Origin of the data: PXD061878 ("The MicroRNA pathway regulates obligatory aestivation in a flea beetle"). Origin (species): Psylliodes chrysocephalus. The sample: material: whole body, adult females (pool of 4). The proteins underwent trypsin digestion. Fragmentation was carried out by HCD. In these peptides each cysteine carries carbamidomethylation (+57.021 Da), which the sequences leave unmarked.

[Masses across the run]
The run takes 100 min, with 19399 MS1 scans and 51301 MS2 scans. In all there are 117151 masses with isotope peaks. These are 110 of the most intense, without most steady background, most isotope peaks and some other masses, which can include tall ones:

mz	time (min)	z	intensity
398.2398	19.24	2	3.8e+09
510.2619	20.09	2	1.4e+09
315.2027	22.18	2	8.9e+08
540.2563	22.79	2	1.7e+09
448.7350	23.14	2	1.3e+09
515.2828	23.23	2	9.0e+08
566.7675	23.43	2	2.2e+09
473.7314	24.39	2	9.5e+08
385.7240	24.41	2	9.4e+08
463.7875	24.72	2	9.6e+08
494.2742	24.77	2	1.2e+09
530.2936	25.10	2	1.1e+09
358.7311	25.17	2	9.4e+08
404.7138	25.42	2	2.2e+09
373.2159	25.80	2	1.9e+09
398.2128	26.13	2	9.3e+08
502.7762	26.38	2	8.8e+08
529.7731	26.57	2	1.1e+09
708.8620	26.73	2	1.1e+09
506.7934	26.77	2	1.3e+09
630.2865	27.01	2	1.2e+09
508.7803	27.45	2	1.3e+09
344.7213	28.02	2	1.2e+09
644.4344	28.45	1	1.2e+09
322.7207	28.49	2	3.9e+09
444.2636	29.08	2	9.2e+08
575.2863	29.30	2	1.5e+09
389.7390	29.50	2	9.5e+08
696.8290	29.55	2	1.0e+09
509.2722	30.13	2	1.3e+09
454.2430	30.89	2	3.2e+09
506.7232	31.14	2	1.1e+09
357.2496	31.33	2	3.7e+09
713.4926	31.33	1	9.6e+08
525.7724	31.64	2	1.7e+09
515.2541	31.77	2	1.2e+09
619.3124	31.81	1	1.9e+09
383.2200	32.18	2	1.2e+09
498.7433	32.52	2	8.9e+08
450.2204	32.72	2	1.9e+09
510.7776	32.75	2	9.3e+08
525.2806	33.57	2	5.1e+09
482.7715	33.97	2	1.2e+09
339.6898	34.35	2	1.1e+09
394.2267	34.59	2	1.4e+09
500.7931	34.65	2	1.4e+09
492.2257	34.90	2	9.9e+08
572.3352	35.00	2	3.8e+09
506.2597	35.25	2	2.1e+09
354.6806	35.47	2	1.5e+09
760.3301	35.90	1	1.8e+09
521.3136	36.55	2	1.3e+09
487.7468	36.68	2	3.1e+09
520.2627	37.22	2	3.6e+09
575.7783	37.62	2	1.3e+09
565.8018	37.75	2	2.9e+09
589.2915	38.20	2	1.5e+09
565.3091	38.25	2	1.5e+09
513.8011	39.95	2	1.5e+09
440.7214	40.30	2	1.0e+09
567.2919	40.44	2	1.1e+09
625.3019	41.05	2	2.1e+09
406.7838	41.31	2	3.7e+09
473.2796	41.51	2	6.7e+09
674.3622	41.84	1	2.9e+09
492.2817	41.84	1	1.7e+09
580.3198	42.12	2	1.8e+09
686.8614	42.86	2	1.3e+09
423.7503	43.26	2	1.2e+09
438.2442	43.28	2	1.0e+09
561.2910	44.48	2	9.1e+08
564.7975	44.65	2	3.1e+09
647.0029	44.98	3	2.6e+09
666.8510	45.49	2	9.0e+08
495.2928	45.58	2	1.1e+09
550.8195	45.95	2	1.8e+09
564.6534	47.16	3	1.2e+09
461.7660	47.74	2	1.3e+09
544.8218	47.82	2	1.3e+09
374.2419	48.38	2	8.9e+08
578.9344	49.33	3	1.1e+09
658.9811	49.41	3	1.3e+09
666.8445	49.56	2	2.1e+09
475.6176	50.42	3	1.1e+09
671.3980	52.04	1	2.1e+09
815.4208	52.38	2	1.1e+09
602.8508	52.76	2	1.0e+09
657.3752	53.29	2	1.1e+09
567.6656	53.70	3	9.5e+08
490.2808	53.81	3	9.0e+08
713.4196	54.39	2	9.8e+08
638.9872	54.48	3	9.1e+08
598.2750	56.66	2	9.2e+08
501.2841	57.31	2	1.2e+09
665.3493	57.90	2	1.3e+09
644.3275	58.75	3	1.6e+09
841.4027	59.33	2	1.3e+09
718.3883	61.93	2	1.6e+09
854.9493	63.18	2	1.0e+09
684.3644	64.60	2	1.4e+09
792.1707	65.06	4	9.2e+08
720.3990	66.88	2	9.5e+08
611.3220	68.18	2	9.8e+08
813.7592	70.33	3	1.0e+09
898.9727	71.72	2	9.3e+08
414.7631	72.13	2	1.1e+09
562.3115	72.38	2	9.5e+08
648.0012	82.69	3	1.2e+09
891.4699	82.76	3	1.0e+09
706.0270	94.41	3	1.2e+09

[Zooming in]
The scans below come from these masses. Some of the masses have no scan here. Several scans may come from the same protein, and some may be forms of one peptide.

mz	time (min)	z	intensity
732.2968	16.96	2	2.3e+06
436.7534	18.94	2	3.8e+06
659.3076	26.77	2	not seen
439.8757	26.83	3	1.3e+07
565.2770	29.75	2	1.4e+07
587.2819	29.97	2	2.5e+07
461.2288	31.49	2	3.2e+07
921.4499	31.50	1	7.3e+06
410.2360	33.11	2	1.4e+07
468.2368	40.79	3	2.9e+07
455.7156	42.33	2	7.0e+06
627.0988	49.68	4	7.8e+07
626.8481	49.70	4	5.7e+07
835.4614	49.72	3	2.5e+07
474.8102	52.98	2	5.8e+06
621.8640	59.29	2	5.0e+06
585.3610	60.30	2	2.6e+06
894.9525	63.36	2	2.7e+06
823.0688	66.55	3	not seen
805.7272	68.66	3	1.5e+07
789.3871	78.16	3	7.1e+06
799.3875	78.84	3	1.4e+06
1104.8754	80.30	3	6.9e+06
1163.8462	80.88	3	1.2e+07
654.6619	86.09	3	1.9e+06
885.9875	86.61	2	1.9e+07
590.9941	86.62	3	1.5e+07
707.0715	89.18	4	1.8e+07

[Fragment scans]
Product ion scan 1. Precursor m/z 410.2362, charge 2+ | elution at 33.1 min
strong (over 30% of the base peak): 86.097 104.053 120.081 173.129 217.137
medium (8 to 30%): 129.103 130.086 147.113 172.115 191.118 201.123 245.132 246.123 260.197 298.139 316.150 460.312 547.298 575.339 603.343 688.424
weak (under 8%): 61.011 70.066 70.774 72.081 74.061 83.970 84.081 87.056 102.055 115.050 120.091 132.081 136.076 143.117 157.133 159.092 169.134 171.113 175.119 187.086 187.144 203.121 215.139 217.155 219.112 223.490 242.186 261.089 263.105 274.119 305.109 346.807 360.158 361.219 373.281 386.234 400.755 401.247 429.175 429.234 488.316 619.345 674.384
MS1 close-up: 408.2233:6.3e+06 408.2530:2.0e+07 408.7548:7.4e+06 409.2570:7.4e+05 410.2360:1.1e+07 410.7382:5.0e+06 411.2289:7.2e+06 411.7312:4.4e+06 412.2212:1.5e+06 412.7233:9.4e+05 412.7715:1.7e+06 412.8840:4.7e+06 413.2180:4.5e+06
What it could be:
* MIDSILK 0.99
Peak identities:
84.081	imm K-17
86.097	imm L/I
104.053	imm M
129.103	y1-18
130.086	y1-17
147.113	y1
173.129	SI-28 internal
201.123	SI internal
217.137	a2
242.186	y2-18
245.132	b2
260.197	y2
298.139	IDS-18 internal
316.150	IDS internal
360.158	b3
373.281	y3
429.175	b4-18
429.234	IDSI internal
460.312	y4
575.339	y5
688.424	y6

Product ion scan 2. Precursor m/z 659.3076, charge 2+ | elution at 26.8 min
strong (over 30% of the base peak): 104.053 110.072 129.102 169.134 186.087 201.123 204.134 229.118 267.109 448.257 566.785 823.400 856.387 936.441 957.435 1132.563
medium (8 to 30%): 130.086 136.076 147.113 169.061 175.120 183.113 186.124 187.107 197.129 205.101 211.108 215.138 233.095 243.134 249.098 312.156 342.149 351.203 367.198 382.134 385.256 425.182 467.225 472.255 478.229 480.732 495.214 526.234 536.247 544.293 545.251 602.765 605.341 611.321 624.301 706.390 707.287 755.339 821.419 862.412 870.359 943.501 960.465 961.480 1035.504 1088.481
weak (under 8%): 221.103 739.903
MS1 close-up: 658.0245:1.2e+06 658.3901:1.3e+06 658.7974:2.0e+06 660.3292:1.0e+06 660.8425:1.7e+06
What it could be:
* IDEHPDYPFGK 0.99
Peak identities:
110.072	imm H
129.102	y1-18
130.086	y1-17
136.076	imm Y
147.113	y1
186.124	y2-18
187.107	y2-17
201.123	a2
204.134	y2
211.108	b2-18
229.118	b2
249.098	EH-18 internal
267.109	EH internal
351.203	y3
382.134	DEH internal
448.257	y4
467.225	a4
480.732	y8^2
495.214	b4
536.247	y9-18^2
545.251	y9^2
602.765	y10^2
611.321	y5
823.400	y7
870.359	b7
960.465	y8

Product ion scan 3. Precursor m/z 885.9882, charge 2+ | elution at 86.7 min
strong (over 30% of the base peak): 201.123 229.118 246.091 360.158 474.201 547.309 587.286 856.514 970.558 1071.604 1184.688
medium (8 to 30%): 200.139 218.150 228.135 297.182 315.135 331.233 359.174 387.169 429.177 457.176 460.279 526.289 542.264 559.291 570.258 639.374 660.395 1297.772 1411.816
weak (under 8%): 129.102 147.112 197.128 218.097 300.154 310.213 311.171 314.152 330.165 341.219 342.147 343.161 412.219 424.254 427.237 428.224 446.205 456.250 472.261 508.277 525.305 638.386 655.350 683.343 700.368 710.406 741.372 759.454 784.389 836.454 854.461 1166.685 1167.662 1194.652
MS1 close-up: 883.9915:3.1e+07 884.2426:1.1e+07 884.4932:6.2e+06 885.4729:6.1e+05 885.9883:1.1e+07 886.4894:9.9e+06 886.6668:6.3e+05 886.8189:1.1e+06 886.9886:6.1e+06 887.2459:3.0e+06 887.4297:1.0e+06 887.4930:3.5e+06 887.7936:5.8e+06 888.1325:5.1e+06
What it could be:
* DLMNILTNPVISEIAK 0.99
Peak identities:
129.102	y1-18
147.112	y1
197.128	PV internal
200.139	y2-18
201.123	a2
218.097	MN-28 internal
218.150	y2
228.135	NI internal
229.118	b2
246.091	MN internal
310.213	PVI internal
311.171	NPV internal
330.165	ISE internal
331.233	y3
341.219	NIL internal
342.147	b3-18
359.174	LMN internal
360.158	b3
412.219	TNPV internal
424.254	NPVI internal
446.205	a4
457.176	b4-17
460.279	y4
472.261	LMNI internal
474.201	b4
526.289	PVISE internal
547.309	y5
559.291	a5
570.258	b5-17
587.286	b5
639.374	PVISEI internal
660.395	y6
683.343	b6-17
700.368	b6
759.454	y7
784.389	b7-17
856.514	y8
970.558	y9
1071.604	y10
1166.685	y11-18
1167.662	y11-17
1184.688	y11
1297.772	y12
1411.816	y13

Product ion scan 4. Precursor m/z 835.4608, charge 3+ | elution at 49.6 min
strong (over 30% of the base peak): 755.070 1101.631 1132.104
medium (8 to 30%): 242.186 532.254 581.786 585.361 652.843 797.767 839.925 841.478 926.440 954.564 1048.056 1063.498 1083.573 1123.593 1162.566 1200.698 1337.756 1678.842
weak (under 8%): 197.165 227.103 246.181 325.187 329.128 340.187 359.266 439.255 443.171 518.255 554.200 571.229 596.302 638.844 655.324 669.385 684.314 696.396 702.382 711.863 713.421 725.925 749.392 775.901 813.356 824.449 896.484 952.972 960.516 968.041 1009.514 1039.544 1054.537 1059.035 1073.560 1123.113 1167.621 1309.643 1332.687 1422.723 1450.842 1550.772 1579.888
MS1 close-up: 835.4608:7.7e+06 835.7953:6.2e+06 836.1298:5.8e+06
What it could be:
* IKPACNQIELHVFLQQPELVK 0.99
Peak identities:
227.103	PE internal
242.186	b2
246.181	y2
329.128	PAC internal
340.187	PEL internal
359.266	y3
439.255	PELV internal
443.171	PACN internal
571.229	PACNQ internal
585.361	y5
652.843	b11^2
669.385	y11^2
684.314	PACNQI internal
696.396	y6-17
702.382	b12^2
713.421	y6
725.925	y12^2
755.070	y19^3
797.767	y20^3
824.449	y7-17
841.478	y7
896.484	b15^2
954.564	y8
960.516	b16^2
968.041	y16^2
1039.544	y17-17^2
1048.056	y17^2
1054.537	b9
1073.560	b18^2
1083.573	y18^2
1101.631	y9
1123.593	y19-17^2
1132.104	y19^2
1167.621	b10
1200.698	y10
1337.756	y11
1450.842	y12
1579.888	y13

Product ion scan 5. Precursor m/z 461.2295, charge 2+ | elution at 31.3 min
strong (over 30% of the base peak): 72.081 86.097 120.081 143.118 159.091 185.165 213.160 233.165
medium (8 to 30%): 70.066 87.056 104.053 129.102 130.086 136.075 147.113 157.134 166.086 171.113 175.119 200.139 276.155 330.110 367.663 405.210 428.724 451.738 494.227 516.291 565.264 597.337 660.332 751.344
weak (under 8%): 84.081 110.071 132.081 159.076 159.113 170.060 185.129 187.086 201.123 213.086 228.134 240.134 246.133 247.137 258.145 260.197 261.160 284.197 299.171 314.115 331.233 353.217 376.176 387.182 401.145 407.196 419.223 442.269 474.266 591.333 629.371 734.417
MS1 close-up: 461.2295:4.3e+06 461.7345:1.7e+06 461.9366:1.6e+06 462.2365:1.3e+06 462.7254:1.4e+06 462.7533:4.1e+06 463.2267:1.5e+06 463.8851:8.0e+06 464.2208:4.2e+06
What it could be:
* GLWASMEK 0.99
Peak identities:
84.081	imm K-17
86.097	imm L/I
104.053	imm M
129.102	y1-18
130.086	y1-17
143.118	a2
147.113	y1
159.076	AS internal
159.091	imm W
171.113	b2
258.145	y2-18
276.155	y2
367.663	y6-17^2
376.176	y6^2
407.196	y3
494.227	y4
565.264	y5
751.344	y6

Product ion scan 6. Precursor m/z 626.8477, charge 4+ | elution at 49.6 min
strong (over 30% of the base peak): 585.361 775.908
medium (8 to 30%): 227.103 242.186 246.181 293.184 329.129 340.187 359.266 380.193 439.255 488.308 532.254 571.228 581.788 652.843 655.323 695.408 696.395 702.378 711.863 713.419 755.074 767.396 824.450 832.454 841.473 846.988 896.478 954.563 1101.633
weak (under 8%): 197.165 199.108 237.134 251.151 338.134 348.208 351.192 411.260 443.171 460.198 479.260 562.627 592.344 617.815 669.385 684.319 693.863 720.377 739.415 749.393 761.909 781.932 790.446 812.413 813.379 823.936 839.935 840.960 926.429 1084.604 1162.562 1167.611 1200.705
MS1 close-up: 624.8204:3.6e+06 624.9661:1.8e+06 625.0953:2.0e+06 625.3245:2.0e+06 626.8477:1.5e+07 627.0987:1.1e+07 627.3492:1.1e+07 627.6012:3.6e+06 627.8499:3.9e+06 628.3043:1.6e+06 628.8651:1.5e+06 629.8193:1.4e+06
The same neutral mass as scan 4, at another charge and at about the same time. The peaks in common include scan 4's y5, y6, y7, y8, y9, y10, y11^2 and y19^3.
What it could be:
* IKPACNQIELHVFLQQPELVK 0.99
Peak identities:
199.108	PE-28 internal
227.103	PE internal
237.134	HV internal
242.186	b2
246.181	y2
251.151	LH internal
293.184	y5^2
329.129	PAC internal
340.187	PEL internal
348.208	y6-18^2
359.266	y3
380.193	ELH internal
439.255	PELV internal
443.171	PACN internal
479.260	ELHV internal
488.308	y4
571.228	PACNQ internal
585.361	y5
592.344	y10-17^2
652.843	b11^2
669.385	y11^2
693.863	b12-17^2
695.408	y6-18
696.395	y6-17
702.378	b12^2
713.419	y6
755.074	y19^3
767.396	b13-17^2
775.908	b13^2
781.932	y13-17^2
790.446	y13^2
812.413	b7
823.936	b14-17^2
824.450	y7-17
832.454	b14^2
841.473	y7
846.988	y14^2
896.478	b15^2
954.563	y8
1084.604	y9-17
1101.633	y9
1167.611	b10
1200.705	y10

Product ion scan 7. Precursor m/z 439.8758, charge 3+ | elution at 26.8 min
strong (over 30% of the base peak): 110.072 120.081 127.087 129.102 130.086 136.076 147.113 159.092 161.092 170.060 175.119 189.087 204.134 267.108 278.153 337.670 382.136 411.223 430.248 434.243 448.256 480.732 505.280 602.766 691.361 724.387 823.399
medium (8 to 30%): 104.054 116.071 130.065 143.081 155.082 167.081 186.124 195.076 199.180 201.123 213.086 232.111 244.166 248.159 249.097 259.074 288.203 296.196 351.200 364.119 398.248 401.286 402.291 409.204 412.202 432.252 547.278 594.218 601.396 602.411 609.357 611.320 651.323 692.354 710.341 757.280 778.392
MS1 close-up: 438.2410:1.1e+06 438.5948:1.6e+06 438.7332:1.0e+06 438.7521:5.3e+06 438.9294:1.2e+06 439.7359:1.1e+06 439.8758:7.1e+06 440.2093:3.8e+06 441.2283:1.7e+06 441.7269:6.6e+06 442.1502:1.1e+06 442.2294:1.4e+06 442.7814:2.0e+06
Same neutral mass as scan 2, in a different charge state and at about the same time. Recurring here: that scan's y1, y2, y3, y4, y5, y7, y8^2 and y10^2.
What it could be:
* IDEHPDYPFGK 0.99
Peak identities:
110.072	imm H
120.081	imm F
129.102	y1-18
130.086	y1-17
136.076	imm Y
147.113	y1
186.124	y2-18
201.123	a2
204.134	y2
351.200	y3
382.136	DEH internal
412.202	y7^2
448.256	y4
480.732	y8^2
602.766	y10^2
611.320	y5
823.399	y7
Probably mixed in: TSWAGVMK (2+, m/z 440.22): b2 189.087, y2 278.153, y4 434.243, y5 505.280, y6 691.361, y7 778.392

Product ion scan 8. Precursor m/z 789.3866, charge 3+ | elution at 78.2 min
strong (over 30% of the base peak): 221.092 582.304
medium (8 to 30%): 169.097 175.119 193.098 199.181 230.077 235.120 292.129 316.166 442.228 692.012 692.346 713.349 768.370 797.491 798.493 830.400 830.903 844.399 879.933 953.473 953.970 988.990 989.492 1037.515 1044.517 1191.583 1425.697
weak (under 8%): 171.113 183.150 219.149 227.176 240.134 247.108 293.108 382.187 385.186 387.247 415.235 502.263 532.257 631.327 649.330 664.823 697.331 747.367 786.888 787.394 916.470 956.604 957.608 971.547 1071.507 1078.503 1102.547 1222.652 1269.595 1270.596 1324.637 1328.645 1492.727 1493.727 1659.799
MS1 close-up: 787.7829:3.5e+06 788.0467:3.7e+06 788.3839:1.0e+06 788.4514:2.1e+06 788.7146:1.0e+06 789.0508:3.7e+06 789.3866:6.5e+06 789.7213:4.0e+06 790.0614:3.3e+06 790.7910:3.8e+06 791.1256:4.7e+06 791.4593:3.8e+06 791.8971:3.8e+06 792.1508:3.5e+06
What it could be:
* YGAPAFVSFPHFYLADPFYR at M+1 0.99
Peak identities:
169.097	AP internal
175.119	y1
193.098	a2
221.092	b2
235.120	PH internal
240.134	APA internal
292.129	b3
316.166	PAF internal
382.187	FPH internal
415.235	PAFV internal
502.263	PAFVS internal
582.304	y4
664.823	y10^2
692.012	y17^3
692.346	y17^3+i
697.331	y5
713.349	y11^2
768.370	y6
786.888	y12^2
787.394	y12^2+i
830.400	y13^2
830.903	y13^2+i
879.933	y14^2
953.473	y15^2
953.970	y15^2+i
988.990	y16^2
989.492	y16^2+i
1037.515	b10
1044.517	y8
1191.583	y9
1328.645	y10
1425.697	y11
1659.799	y13

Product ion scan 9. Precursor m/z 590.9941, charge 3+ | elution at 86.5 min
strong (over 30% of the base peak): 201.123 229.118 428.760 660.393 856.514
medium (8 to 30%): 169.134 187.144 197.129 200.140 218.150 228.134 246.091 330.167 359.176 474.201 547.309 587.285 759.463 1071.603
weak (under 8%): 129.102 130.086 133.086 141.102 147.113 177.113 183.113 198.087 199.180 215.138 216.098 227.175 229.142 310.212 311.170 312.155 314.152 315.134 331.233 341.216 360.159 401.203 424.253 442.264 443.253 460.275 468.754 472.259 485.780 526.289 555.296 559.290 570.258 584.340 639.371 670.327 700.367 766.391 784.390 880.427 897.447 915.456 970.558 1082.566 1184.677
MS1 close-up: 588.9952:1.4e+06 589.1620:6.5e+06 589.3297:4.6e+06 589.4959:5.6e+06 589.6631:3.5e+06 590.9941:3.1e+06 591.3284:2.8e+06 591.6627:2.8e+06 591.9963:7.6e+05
Same neutral mass as scan 3, at another charge and at about the same time. The peaks in common include scan 3's y4, y5, y6, y7, y8, y9, y10 and y11.
What it could be:
* DLMNILTNPVISEIAK 0.99
Peak identities:
129.102	y1-18
130.086	y1-17
147.113	y1
169.134	PV-28 internal
187.144	LT-28 internal
197.129	PV internal
198.087	TN-18 internal
199.180	IL-28 internal
200.140	y2-18
201.123	a2
215.138	LT internal
216.098	TN internal
218.150	y2
227.175	IL internal
228.134	NI internal
229.118	b2
246.091	MN internal
310.212	PVI internal
311.170	NPV internal
312.155	ISE-18 internal
330.167	ISE internal
331.233	y3
341.216	NIL internal
359.176	LMN internal
360.159	b3
401.203	SEIA internal
424.253	NPVI internal
428.760	y8^2
442.264	y4-18
443.253	y4-17
460.275	y4
472.259	LMNI internal
474.201	b4
485.780	y9^2
526.289	PVISE internal
547.309	y5
559.290	a5
570.258	b5-17
584.340	y11-17^2
587.285	b5
639.371	PVISEI internal
660.393	y6
700.367	b6
759.463	y7
784.390	b7-17
856.514	y8
897.447	b8-18
915.456	b8
970.558	y9
1071.603	y10
1184.677	y11

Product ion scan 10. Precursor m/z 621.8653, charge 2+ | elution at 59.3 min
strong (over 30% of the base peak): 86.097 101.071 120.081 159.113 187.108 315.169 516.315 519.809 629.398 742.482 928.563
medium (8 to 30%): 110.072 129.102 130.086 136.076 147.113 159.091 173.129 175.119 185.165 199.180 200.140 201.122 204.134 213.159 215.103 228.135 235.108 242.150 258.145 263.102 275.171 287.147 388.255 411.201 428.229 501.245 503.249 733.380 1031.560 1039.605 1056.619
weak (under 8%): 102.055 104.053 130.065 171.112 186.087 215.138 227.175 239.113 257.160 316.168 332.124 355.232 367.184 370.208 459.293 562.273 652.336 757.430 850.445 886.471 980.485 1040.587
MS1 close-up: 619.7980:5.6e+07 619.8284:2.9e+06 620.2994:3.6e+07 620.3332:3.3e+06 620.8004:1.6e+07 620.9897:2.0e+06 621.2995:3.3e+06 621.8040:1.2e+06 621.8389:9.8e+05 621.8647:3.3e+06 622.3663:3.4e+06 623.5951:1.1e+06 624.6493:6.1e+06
What it could be:
* SVQWIIGALQK 0.99
Peak identities:
86.097	imm L/I
101.071	imm Q
129.102	y1-18
130.086	y1-17
147.113	y1
159.091	imm W
159.113	a2
171.112	IG internal
187.108	b2
199.180	II-28 internal
200.140	VQ-28 internal
227.175	II internal
228.135	VQ internal
242.150	LQ internal
257.160	y2-18
258.145	y2-17
275.171	y2
315.169	b3
355.232	IIGA internal
370.208	GALQ internal
388.255	y3
428.229	QWI internal
459.293	y4
501.245	b4
516.315	y5
629.398	y6
742.482	y7
928.563	y8
1056.619	y9

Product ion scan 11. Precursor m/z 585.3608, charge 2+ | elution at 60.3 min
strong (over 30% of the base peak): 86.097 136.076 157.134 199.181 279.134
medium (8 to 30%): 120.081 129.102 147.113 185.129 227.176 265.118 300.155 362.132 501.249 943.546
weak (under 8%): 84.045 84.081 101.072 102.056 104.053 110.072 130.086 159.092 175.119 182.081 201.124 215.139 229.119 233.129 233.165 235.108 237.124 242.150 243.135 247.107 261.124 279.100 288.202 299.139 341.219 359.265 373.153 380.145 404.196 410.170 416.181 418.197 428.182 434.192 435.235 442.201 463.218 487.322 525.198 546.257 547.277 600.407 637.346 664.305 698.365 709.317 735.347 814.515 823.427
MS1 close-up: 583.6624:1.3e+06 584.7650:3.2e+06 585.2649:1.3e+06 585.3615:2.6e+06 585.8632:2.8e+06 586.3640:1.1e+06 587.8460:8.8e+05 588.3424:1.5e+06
What it could be:
* LIEDVIQIVK 0.99
Peak identities:
84.045	imm E-18
84.081	imm K-17
86.097	imm L/I
101.072	imm Q
102.056	imm E
129.102	y1-18
130.086	y1-17
147.113	y1
199.181	a2
227.176	b2
341.219	VIQ internal
359.265	y3
487.322	y4
600.407	y5
943.546	y8

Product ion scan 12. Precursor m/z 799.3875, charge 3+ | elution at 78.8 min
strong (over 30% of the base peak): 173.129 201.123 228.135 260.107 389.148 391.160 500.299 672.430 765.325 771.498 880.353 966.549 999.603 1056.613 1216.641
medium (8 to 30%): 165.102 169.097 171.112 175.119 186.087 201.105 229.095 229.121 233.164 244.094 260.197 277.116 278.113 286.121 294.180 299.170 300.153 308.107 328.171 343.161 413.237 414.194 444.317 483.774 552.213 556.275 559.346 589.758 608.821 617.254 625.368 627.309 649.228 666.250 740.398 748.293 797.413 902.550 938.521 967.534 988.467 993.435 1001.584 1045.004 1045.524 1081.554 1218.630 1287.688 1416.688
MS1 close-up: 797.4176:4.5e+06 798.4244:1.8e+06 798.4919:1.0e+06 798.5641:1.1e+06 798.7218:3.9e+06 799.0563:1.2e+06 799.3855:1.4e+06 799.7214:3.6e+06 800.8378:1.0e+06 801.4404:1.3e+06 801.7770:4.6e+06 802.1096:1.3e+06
What it could be:
* TVNEFIFEGYDDPMLDLLHK 0.90
Peak identities:
173.129	a2
201.123	b2
483.774	y8^2
625.368	y5
966.549	y8
1081.554	y9
1416.688	y12

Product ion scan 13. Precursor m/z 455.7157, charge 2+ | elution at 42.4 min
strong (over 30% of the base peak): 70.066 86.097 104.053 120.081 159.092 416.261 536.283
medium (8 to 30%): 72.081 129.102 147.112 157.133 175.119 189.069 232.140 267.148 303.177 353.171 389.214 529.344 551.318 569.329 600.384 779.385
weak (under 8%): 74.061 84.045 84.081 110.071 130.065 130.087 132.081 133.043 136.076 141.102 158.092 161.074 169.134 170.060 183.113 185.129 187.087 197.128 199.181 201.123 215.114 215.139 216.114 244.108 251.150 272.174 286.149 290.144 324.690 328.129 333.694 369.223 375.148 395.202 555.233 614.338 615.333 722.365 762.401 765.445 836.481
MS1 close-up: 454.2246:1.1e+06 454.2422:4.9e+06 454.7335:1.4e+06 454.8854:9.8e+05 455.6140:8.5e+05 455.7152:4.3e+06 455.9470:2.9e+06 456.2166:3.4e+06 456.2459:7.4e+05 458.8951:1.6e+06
What it could be:
* MGWFVDR 0.99
Peak identities:
72.081	imm V
104.053	imm M
120.081	imm F
158.092	y1-17
159.092	imm W
161.074	a2
175.119	y1
189.069	b2
290.144	y2
353.171	y5-17^2
375.148	b3
389.214	y3
536.283	y4
722.365	y5
779.385	y6
Probably mixed in: KPELTPVAILAGR (3+, m/z 455.61): y2 232.140, y3 303.177, y4 416.261, y5 529.344, b5 569.329, y6 600.384, b7 765.445

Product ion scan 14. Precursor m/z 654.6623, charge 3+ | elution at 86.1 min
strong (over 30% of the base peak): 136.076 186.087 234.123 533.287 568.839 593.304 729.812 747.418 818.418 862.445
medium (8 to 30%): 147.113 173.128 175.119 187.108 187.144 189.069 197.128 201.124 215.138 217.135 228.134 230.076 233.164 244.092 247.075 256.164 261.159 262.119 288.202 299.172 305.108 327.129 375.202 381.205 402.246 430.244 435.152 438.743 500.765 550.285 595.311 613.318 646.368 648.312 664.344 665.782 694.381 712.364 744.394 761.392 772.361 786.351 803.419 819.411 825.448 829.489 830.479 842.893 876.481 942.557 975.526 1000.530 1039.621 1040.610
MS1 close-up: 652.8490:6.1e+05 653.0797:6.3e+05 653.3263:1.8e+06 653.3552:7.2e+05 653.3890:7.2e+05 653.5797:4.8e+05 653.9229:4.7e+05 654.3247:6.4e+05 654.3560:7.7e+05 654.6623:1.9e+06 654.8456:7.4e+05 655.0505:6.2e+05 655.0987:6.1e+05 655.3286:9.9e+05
What it could be:
* ANLNSIMDQIDTLMNLR 0.99
Peak identities:
175.119	y1
186.087	b2
288.202	y2
299.172	b3
402.246	y3
533.287	y4
646.368	y5
747.418	y6
862.445	y7
975.526	y8

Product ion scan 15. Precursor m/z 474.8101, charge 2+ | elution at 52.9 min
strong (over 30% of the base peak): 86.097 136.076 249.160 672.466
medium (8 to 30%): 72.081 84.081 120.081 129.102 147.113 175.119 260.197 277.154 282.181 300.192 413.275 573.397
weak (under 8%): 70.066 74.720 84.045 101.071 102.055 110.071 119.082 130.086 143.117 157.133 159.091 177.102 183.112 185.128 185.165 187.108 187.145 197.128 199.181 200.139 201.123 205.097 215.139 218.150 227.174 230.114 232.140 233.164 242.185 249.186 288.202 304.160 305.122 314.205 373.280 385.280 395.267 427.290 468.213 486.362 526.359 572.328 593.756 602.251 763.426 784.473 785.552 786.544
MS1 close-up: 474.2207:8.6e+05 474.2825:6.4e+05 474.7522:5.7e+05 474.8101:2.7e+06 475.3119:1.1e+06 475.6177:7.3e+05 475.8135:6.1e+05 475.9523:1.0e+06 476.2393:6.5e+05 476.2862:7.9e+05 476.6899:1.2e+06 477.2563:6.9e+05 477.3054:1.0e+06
What it could be:
* YIVSLIIK 0.99
Peak identities:
72.081	imm V
84.081	imm K-17
86.097	imm L/I
129.102	y1-18
130.086	y1-17
136.076	imm Y
147.113	y1
183.112	SL-18 internal
187.108	VS internal
199.181	LI-28 internal
201.123	SL internal
227.174	LI internal
242.185	y2-18
249.160	a2
260.197	y2
277.154	b2
282.181	IVS-18 internal
300.192	IVS internal
314.205	SLI internal
373.280	y3
413.275	IVSL internal
427.290	SLII internal
486.362	y4
573.397	y5
672.466	y6
785.552	y7

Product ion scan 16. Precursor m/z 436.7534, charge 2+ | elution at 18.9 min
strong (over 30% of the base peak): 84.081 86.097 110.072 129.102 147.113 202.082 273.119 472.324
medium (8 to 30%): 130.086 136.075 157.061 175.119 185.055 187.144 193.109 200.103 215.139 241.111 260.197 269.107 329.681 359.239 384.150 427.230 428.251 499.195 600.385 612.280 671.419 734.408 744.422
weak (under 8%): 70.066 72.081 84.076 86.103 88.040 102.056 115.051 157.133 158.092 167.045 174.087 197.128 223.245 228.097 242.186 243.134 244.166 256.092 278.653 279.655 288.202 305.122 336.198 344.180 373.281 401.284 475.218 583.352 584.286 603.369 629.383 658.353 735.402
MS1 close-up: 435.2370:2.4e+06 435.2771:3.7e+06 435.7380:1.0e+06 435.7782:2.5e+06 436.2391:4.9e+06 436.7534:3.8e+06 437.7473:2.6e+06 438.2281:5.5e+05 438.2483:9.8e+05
What it could be:
* SNAQIALR 0.99
Peak identities:
86.097	imm L/I
158.092	y1-17
174.087	a2
175.119	y1
185.055	b2-17
202.082	b2
256.092	b3-17
273.119	b3
288.202	y2
359.239	y3
384.150	b4-17
427.230	NAQI internal
472.324	y4
583.352	y5-17
600.385	y5
671.419	y6

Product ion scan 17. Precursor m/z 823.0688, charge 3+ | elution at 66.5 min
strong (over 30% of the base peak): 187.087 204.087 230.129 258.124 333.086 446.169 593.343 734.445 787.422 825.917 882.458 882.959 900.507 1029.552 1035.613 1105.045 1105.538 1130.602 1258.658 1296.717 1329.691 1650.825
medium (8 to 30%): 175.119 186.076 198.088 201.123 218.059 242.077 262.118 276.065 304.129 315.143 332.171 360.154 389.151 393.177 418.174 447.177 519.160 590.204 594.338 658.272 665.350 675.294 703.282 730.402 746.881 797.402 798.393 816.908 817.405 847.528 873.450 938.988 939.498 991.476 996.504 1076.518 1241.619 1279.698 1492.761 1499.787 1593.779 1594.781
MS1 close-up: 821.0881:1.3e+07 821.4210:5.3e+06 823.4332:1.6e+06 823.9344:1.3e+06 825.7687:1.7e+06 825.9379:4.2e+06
What it could be:
* AWGCDIIGTYAQTELGHGTFIR at M+1 0.99
Peak identities:
175.119	y1
218.059	GC internal
230.129	a2
258.124	b2
276.065	CD internal
315.143	b3
333.086	GCD internal
389.151	CDI internal
393.177	GTYA internal
446.169	GCDI internal
590.204	b5
593.343	y5
665.350	y12^2
675.294	a6
703.282	b6
730.402	y6
746.881	y13^2
787.422	y7
797.402	y14^2
816.908	y15-18^2
817.405	y15-17^2
825.917	y15^2
873.450	y16-18^2
882.458	y16^2
882.959	y16^2+i
900.507	y8
938.988	y17^2
939.498	y17^2+i
996.504	y18^2
1029.552	y9
1076.518	y19^2
1105.045	y20^2
1105.538	y20^2+i
1130.602	y10
1241.619	y11-17
1258.658	y11
1329.691	y12
1492.761	y13
1650.825	y15

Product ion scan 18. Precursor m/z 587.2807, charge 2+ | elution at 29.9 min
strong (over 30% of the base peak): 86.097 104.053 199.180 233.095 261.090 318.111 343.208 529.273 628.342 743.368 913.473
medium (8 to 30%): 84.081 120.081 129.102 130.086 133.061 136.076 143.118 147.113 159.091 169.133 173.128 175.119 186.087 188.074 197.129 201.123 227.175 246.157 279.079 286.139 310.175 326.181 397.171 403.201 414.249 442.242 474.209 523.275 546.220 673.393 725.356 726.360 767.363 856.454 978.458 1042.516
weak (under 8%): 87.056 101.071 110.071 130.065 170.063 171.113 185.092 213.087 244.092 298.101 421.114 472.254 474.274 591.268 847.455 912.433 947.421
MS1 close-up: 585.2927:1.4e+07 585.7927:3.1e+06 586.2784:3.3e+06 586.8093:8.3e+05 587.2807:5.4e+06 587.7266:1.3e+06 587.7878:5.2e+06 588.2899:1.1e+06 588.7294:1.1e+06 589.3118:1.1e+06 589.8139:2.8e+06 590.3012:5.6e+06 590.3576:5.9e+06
What it could be:
* MEGLDVGEPAR 0.99
Peak identities:
86.097	imm L/I
104.053	imm M
143.118	GL-28 internal
171.113	GL internal
175.119	y1
233.095	a2
246.157	y2
261.090	b2
286.139	GLD internal
318.111	b3
326.181	y3-17
343.208	y3
472.254	y4
529.273	y5
546.220	b5
628.342	y6
725.356	y7-18
743.368	y7
856.454	y8
913.473	y9
1042.516	y10

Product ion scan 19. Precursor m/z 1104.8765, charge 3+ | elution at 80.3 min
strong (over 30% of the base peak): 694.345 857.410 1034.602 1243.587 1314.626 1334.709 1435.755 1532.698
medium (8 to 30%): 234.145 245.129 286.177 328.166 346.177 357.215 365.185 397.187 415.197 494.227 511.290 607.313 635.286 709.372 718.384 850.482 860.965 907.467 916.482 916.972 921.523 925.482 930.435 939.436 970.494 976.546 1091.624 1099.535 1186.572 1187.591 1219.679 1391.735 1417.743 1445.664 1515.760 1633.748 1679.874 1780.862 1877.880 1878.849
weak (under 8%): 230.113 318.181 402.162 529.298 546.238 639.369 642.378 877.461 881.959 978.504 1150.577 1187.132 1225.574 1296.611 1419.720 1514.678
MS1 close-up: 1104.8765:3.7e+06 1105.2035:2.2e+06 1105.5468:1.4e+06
What it could be:
* TAIATALAHALGQDTPFTSMAGSEIYSLEMSK 0.99
Peak identities:
234.145	y2
245.129	PF internal
286.177	b3
328.166	TPF-18 internal
346.177	TPF internal
357.215	b4
365.185	y3
402.162	GQDT internal
494.227	y4
511.290	b6-18
529.298	b6
607.313	y5
635.286	PFTSMA internal
642.378	b7
694.345	y6
709.372	b15-18^2
718.384	b15^2
850.482	b9
857.410	y7
881.959	b18-18^2
921.523	b10
925.482	b19-18^2
930.435	y17-18^2
939.436	y17^2
970.494	y8
1034.602	b11
1091.624	b12
1099.535	y9
1186.572	y10
1219.679	b13
1225.574	y11-18
1243.587	y11
1296.611	y12-18
1314.626	y12
1334.709	b14
1417.743	b15-18
1435.755	b15
1445.664	y13
1514.678	y14-18
1532.698	y14
1633.748	y15
1679.874	b17
1877.880	y17

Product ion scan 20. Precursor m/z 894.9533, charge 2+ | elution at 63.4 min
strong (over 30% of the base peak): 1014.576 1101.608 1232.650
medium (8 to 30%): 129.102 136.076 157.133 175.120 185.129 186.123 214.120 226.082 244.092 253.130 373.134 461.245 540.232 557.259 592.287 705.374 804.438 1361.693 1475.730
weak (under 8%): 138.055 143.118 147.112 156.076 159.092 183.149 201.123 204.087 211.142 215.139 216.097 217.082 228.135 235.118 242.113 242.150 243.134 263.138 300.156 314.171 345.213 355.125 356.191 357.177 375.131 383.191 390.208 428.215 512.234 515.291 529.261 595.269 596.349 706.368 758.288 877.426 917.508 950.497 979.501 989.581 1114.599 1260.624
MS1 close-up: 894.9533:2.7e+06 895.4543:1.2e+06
What it could be:
* ALENEMSPIVIMATNR 0.99
Peak identities:
157.133	a2
175.120	y1
183.149	PI-28 internal
185.129	b2
211.142	PI internal
215.139	LE-28 internal
216.097	TN internal
226.082	EN-18 internal
243.134	LE internal
244.092	EN internal
314.171	b3
355.125	ENE-18 internal
357.177	LEN internal
373.134	ENE internal
375.131	NEM internal
390.208	y3
428.215	b4
461.245	y4
529.261	a5
540.232	b5-17
557.259	b5
592.287	y5
705.374	y6
804.438	y7
1014.576	y9
1101.608	y10
1232.650	y11
1361.693	y12
1475.730	y13

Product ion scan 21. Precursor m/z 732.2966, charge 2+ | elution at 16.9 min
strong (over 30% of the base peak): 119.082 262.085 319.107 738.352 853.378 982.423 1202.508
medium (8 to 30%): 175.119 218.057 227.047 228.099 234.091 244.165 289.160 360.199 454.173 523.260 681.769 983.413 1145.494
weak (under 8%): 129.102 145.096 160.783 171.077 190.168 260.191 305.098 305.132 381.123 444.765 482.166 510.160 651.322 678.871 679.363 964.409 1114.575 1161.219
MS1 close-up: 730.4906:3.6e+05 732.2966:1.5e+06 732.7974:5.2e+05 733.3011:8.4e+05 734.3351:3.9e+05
What it could be:
* TCGYEDSQYANR 0.99
Peak identities:
175.119	y1
234.091	a2
262.085	b2
289.160	y2
319.107	b3
360.199	y3
381.123	CGY internal
454.173	a4
482.166	b4
523.260	y4
651.322	y5
681.769	y11^2
738.352	y6
853.378	y7
964.409	y8-18
982.423	y8
1145.494	y9
1202.508	y10

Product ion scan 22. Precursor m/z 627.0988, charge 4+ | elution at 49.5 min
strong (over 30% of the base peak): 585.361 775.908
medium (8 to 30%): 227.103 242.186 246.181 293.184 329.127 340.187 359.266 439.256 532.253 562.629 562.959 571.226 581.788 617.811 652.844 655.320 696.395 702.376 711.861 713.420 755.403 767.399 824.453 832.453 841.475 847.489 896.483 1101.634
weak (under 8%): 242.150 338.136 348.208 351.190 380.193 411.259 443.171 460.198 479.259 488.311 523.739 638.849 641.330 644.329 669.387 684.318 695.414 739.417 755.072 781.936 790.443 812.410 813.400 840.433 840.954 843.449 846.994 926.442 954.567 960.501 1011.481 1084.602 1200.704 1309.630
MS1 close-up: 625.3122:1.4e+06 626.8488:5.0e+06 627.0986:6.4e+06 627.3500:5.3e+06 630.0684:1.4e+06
What it could be:
* IKPACNQIELHVFLQQPELVK at M+1 0.99
Peak identities:
227.103	PE internal
242.150	QI internal
242.186	b2
246.181	y2
293.184	y5^2
329.127	PAC internal
340.187	PEL internal
348.208	y6-18^2
359.266	y3
380.193	ELH internal
439.256	PELV internal
443.171	PACN internal
479.259	ELHV internal
488.311	y4
571.226	PACNQ internal
585.361	y5
644.329	b11-17^2
652.844	b11^2
669.387	y11^2
684.318	PACNQI internal
695.414	y6-18
696.395	y6-17
702.376	b12^2
713.420	y6
755.072	y19^3
755.403	y19^3+i
767.399	b13-17^2
775.908	b13^2
781.936	y13-17^2
790.443	y13^2
812.410	b7
824.453	y7-17
832.453	b14^2
841.475	y7
846.994	y14^2
847.489	y14^2+i
896.483	b15^2
954.567	y8
960.501	b16^2
1084.602	y9-17
1101.634	y9
1200.704	y10

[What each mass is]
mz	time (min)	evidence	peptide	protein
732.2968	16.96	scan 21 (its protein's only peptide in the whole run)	TCGYEDSQYANR	Protein sleepless (A0A9P0GGL2) (rests on one peptide)
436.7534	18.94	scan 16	SNAQIALR	NADP-dependent oxidoreductase domain-containing protein (A0A9P0CIH6)
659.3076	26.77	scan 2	IDEHPDYPFGK	NADP-dependent oxidoreductase domain-containing protein (A0A9P0CIH6)
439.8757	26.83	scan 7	IDEHPDYPFGK	NADP-dependent oxidoreductase domain-containing protein (A0A9P0CIH6)
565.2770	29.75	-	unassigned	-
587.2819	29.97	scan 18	MEGLDVGEPAR	NADP-dependent oxidoreductase domain-containing protein (A0A9P0CIH6)
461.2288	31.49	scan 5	GLWASMEK	NADP-dependent oxidoreductase domain-containing protein (A0A9P0CIH6)
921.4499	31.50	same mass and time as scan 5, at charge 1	GLWASMEK	NADP-dependent oxidoreductase domain-containing protein (A0A9P0CIH6)
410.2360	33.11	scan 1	MIDSILK	RuvB-like helicase (A0A9P0GEB5)
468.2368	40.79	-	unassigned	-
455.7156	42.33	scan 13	MGWFVDR	Uncharacterized protein (A0A9P0CSK5)
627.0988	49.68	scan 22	IKPACNQIELHVFLQQPELVK at M+1	NADP-dependent oxidoreductase domain-containing protein (A0A9P0CIH6)
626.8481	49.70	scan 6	IKPACNQIELHVFLQQPELVK	NADP-dependent oxidoreductase domain-containing protein (A0A9P0CIH6)
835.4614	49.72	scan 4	IKPACNQIELHVFLQQPELVK	NADP-dependent oxidoreductase domain-containing protein (A0A9P0CIH6)
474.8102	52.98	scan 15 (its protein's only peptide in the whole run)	YIVSLIIK	Exportin-1 (A0A9P0G988) (rests on one peptide)
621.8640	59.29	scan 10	SVQWIIGALQK	Acyl-coenzyme A oxidase (A0A9P0G630)
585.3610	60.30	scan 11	LIEDVIQIVK	Exocyst complex component 2 (A0A9P0GGP5)
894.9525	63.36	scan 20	ALENEMSPIVIMATNR	RuvB-like helicase (A0A9P0GEB5)
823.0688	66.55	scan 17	AWGCDIIGTYAQTELGHGTFIR at M+1	Acyl-coenzyme A oxidase (A0A9P0G630)
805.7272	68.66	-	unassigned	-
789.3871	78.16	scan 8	YGAPAFVSFPHFYLADPFYR at M+1	Uncharacterized protein (A0A9P0CSK5)
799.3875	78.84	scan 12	TVNEFIFEGYDDPMLDLLHK	Uncharacterized protein (A0A9P0CSK5)
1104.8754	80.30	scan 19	TAIATALAHALGQDTPFTSMAGSEIYSLEMSK	RuvB-like helicase (A0A9P0GEB5)
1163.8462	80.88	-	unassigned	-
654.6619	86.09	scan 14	ANLNSIMDQIDTLMNLR	Exocyst complex component 2 (A0A9P0GGP5)
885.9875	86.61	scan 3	DLMNILTNPVISEIAK	NADP-dependent oxidoreductase domain-containing protein (A0A9P0CIH6)
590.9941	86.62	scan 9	DLMNILTNPVISEIAK	NADP-dependent oxidoreductase domain-containing protein (A0A9P0CIH6)
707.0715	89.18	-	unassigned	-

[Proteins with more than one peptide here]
- Scans 1, 19 and 20: 3 peptides of RuvB-like helicase (PSYICH_LOCUS12951, A0A9P0GEB5). These scans cover residues 83-114, 177-183 and 314-329 of its 465 residues.
- Scans 2, 3, 4, 5, 6, 7, 9, 16, 18 and 22: 6 peptides of NADP-dependent oxidoreductase domain-containing protein (PSYICH_LOCUS2771, A0A9P0CIH6). These scans cover residues 38-45, 74-94, 128-143, 148-155, 193-203 and 213-223 of its 223 residues.
- Scans 8, 12 and 13: 3 peptides of Uncharacterized protein (PSYICH_LOCUS4816, A0A9P0CSK5). These scans cover residues 179-198, 211-217 and 343-362 of its 488 residues.
- Scans 10 and 17: 2 peptides of Acyl-coenzyme A oxidase (PSYICH_LOCUS4489, A0A9P0G630). These scans cover residues 144-165 and 484-494 of its 670 residues.
- Scans 11 and 14: 2 peptides of Exocyst complex component 2 (PSYICH_LOCUS10558, A0A9P0GGP5). These scans cover residues 202-218 and 584-593 of its 881 residues.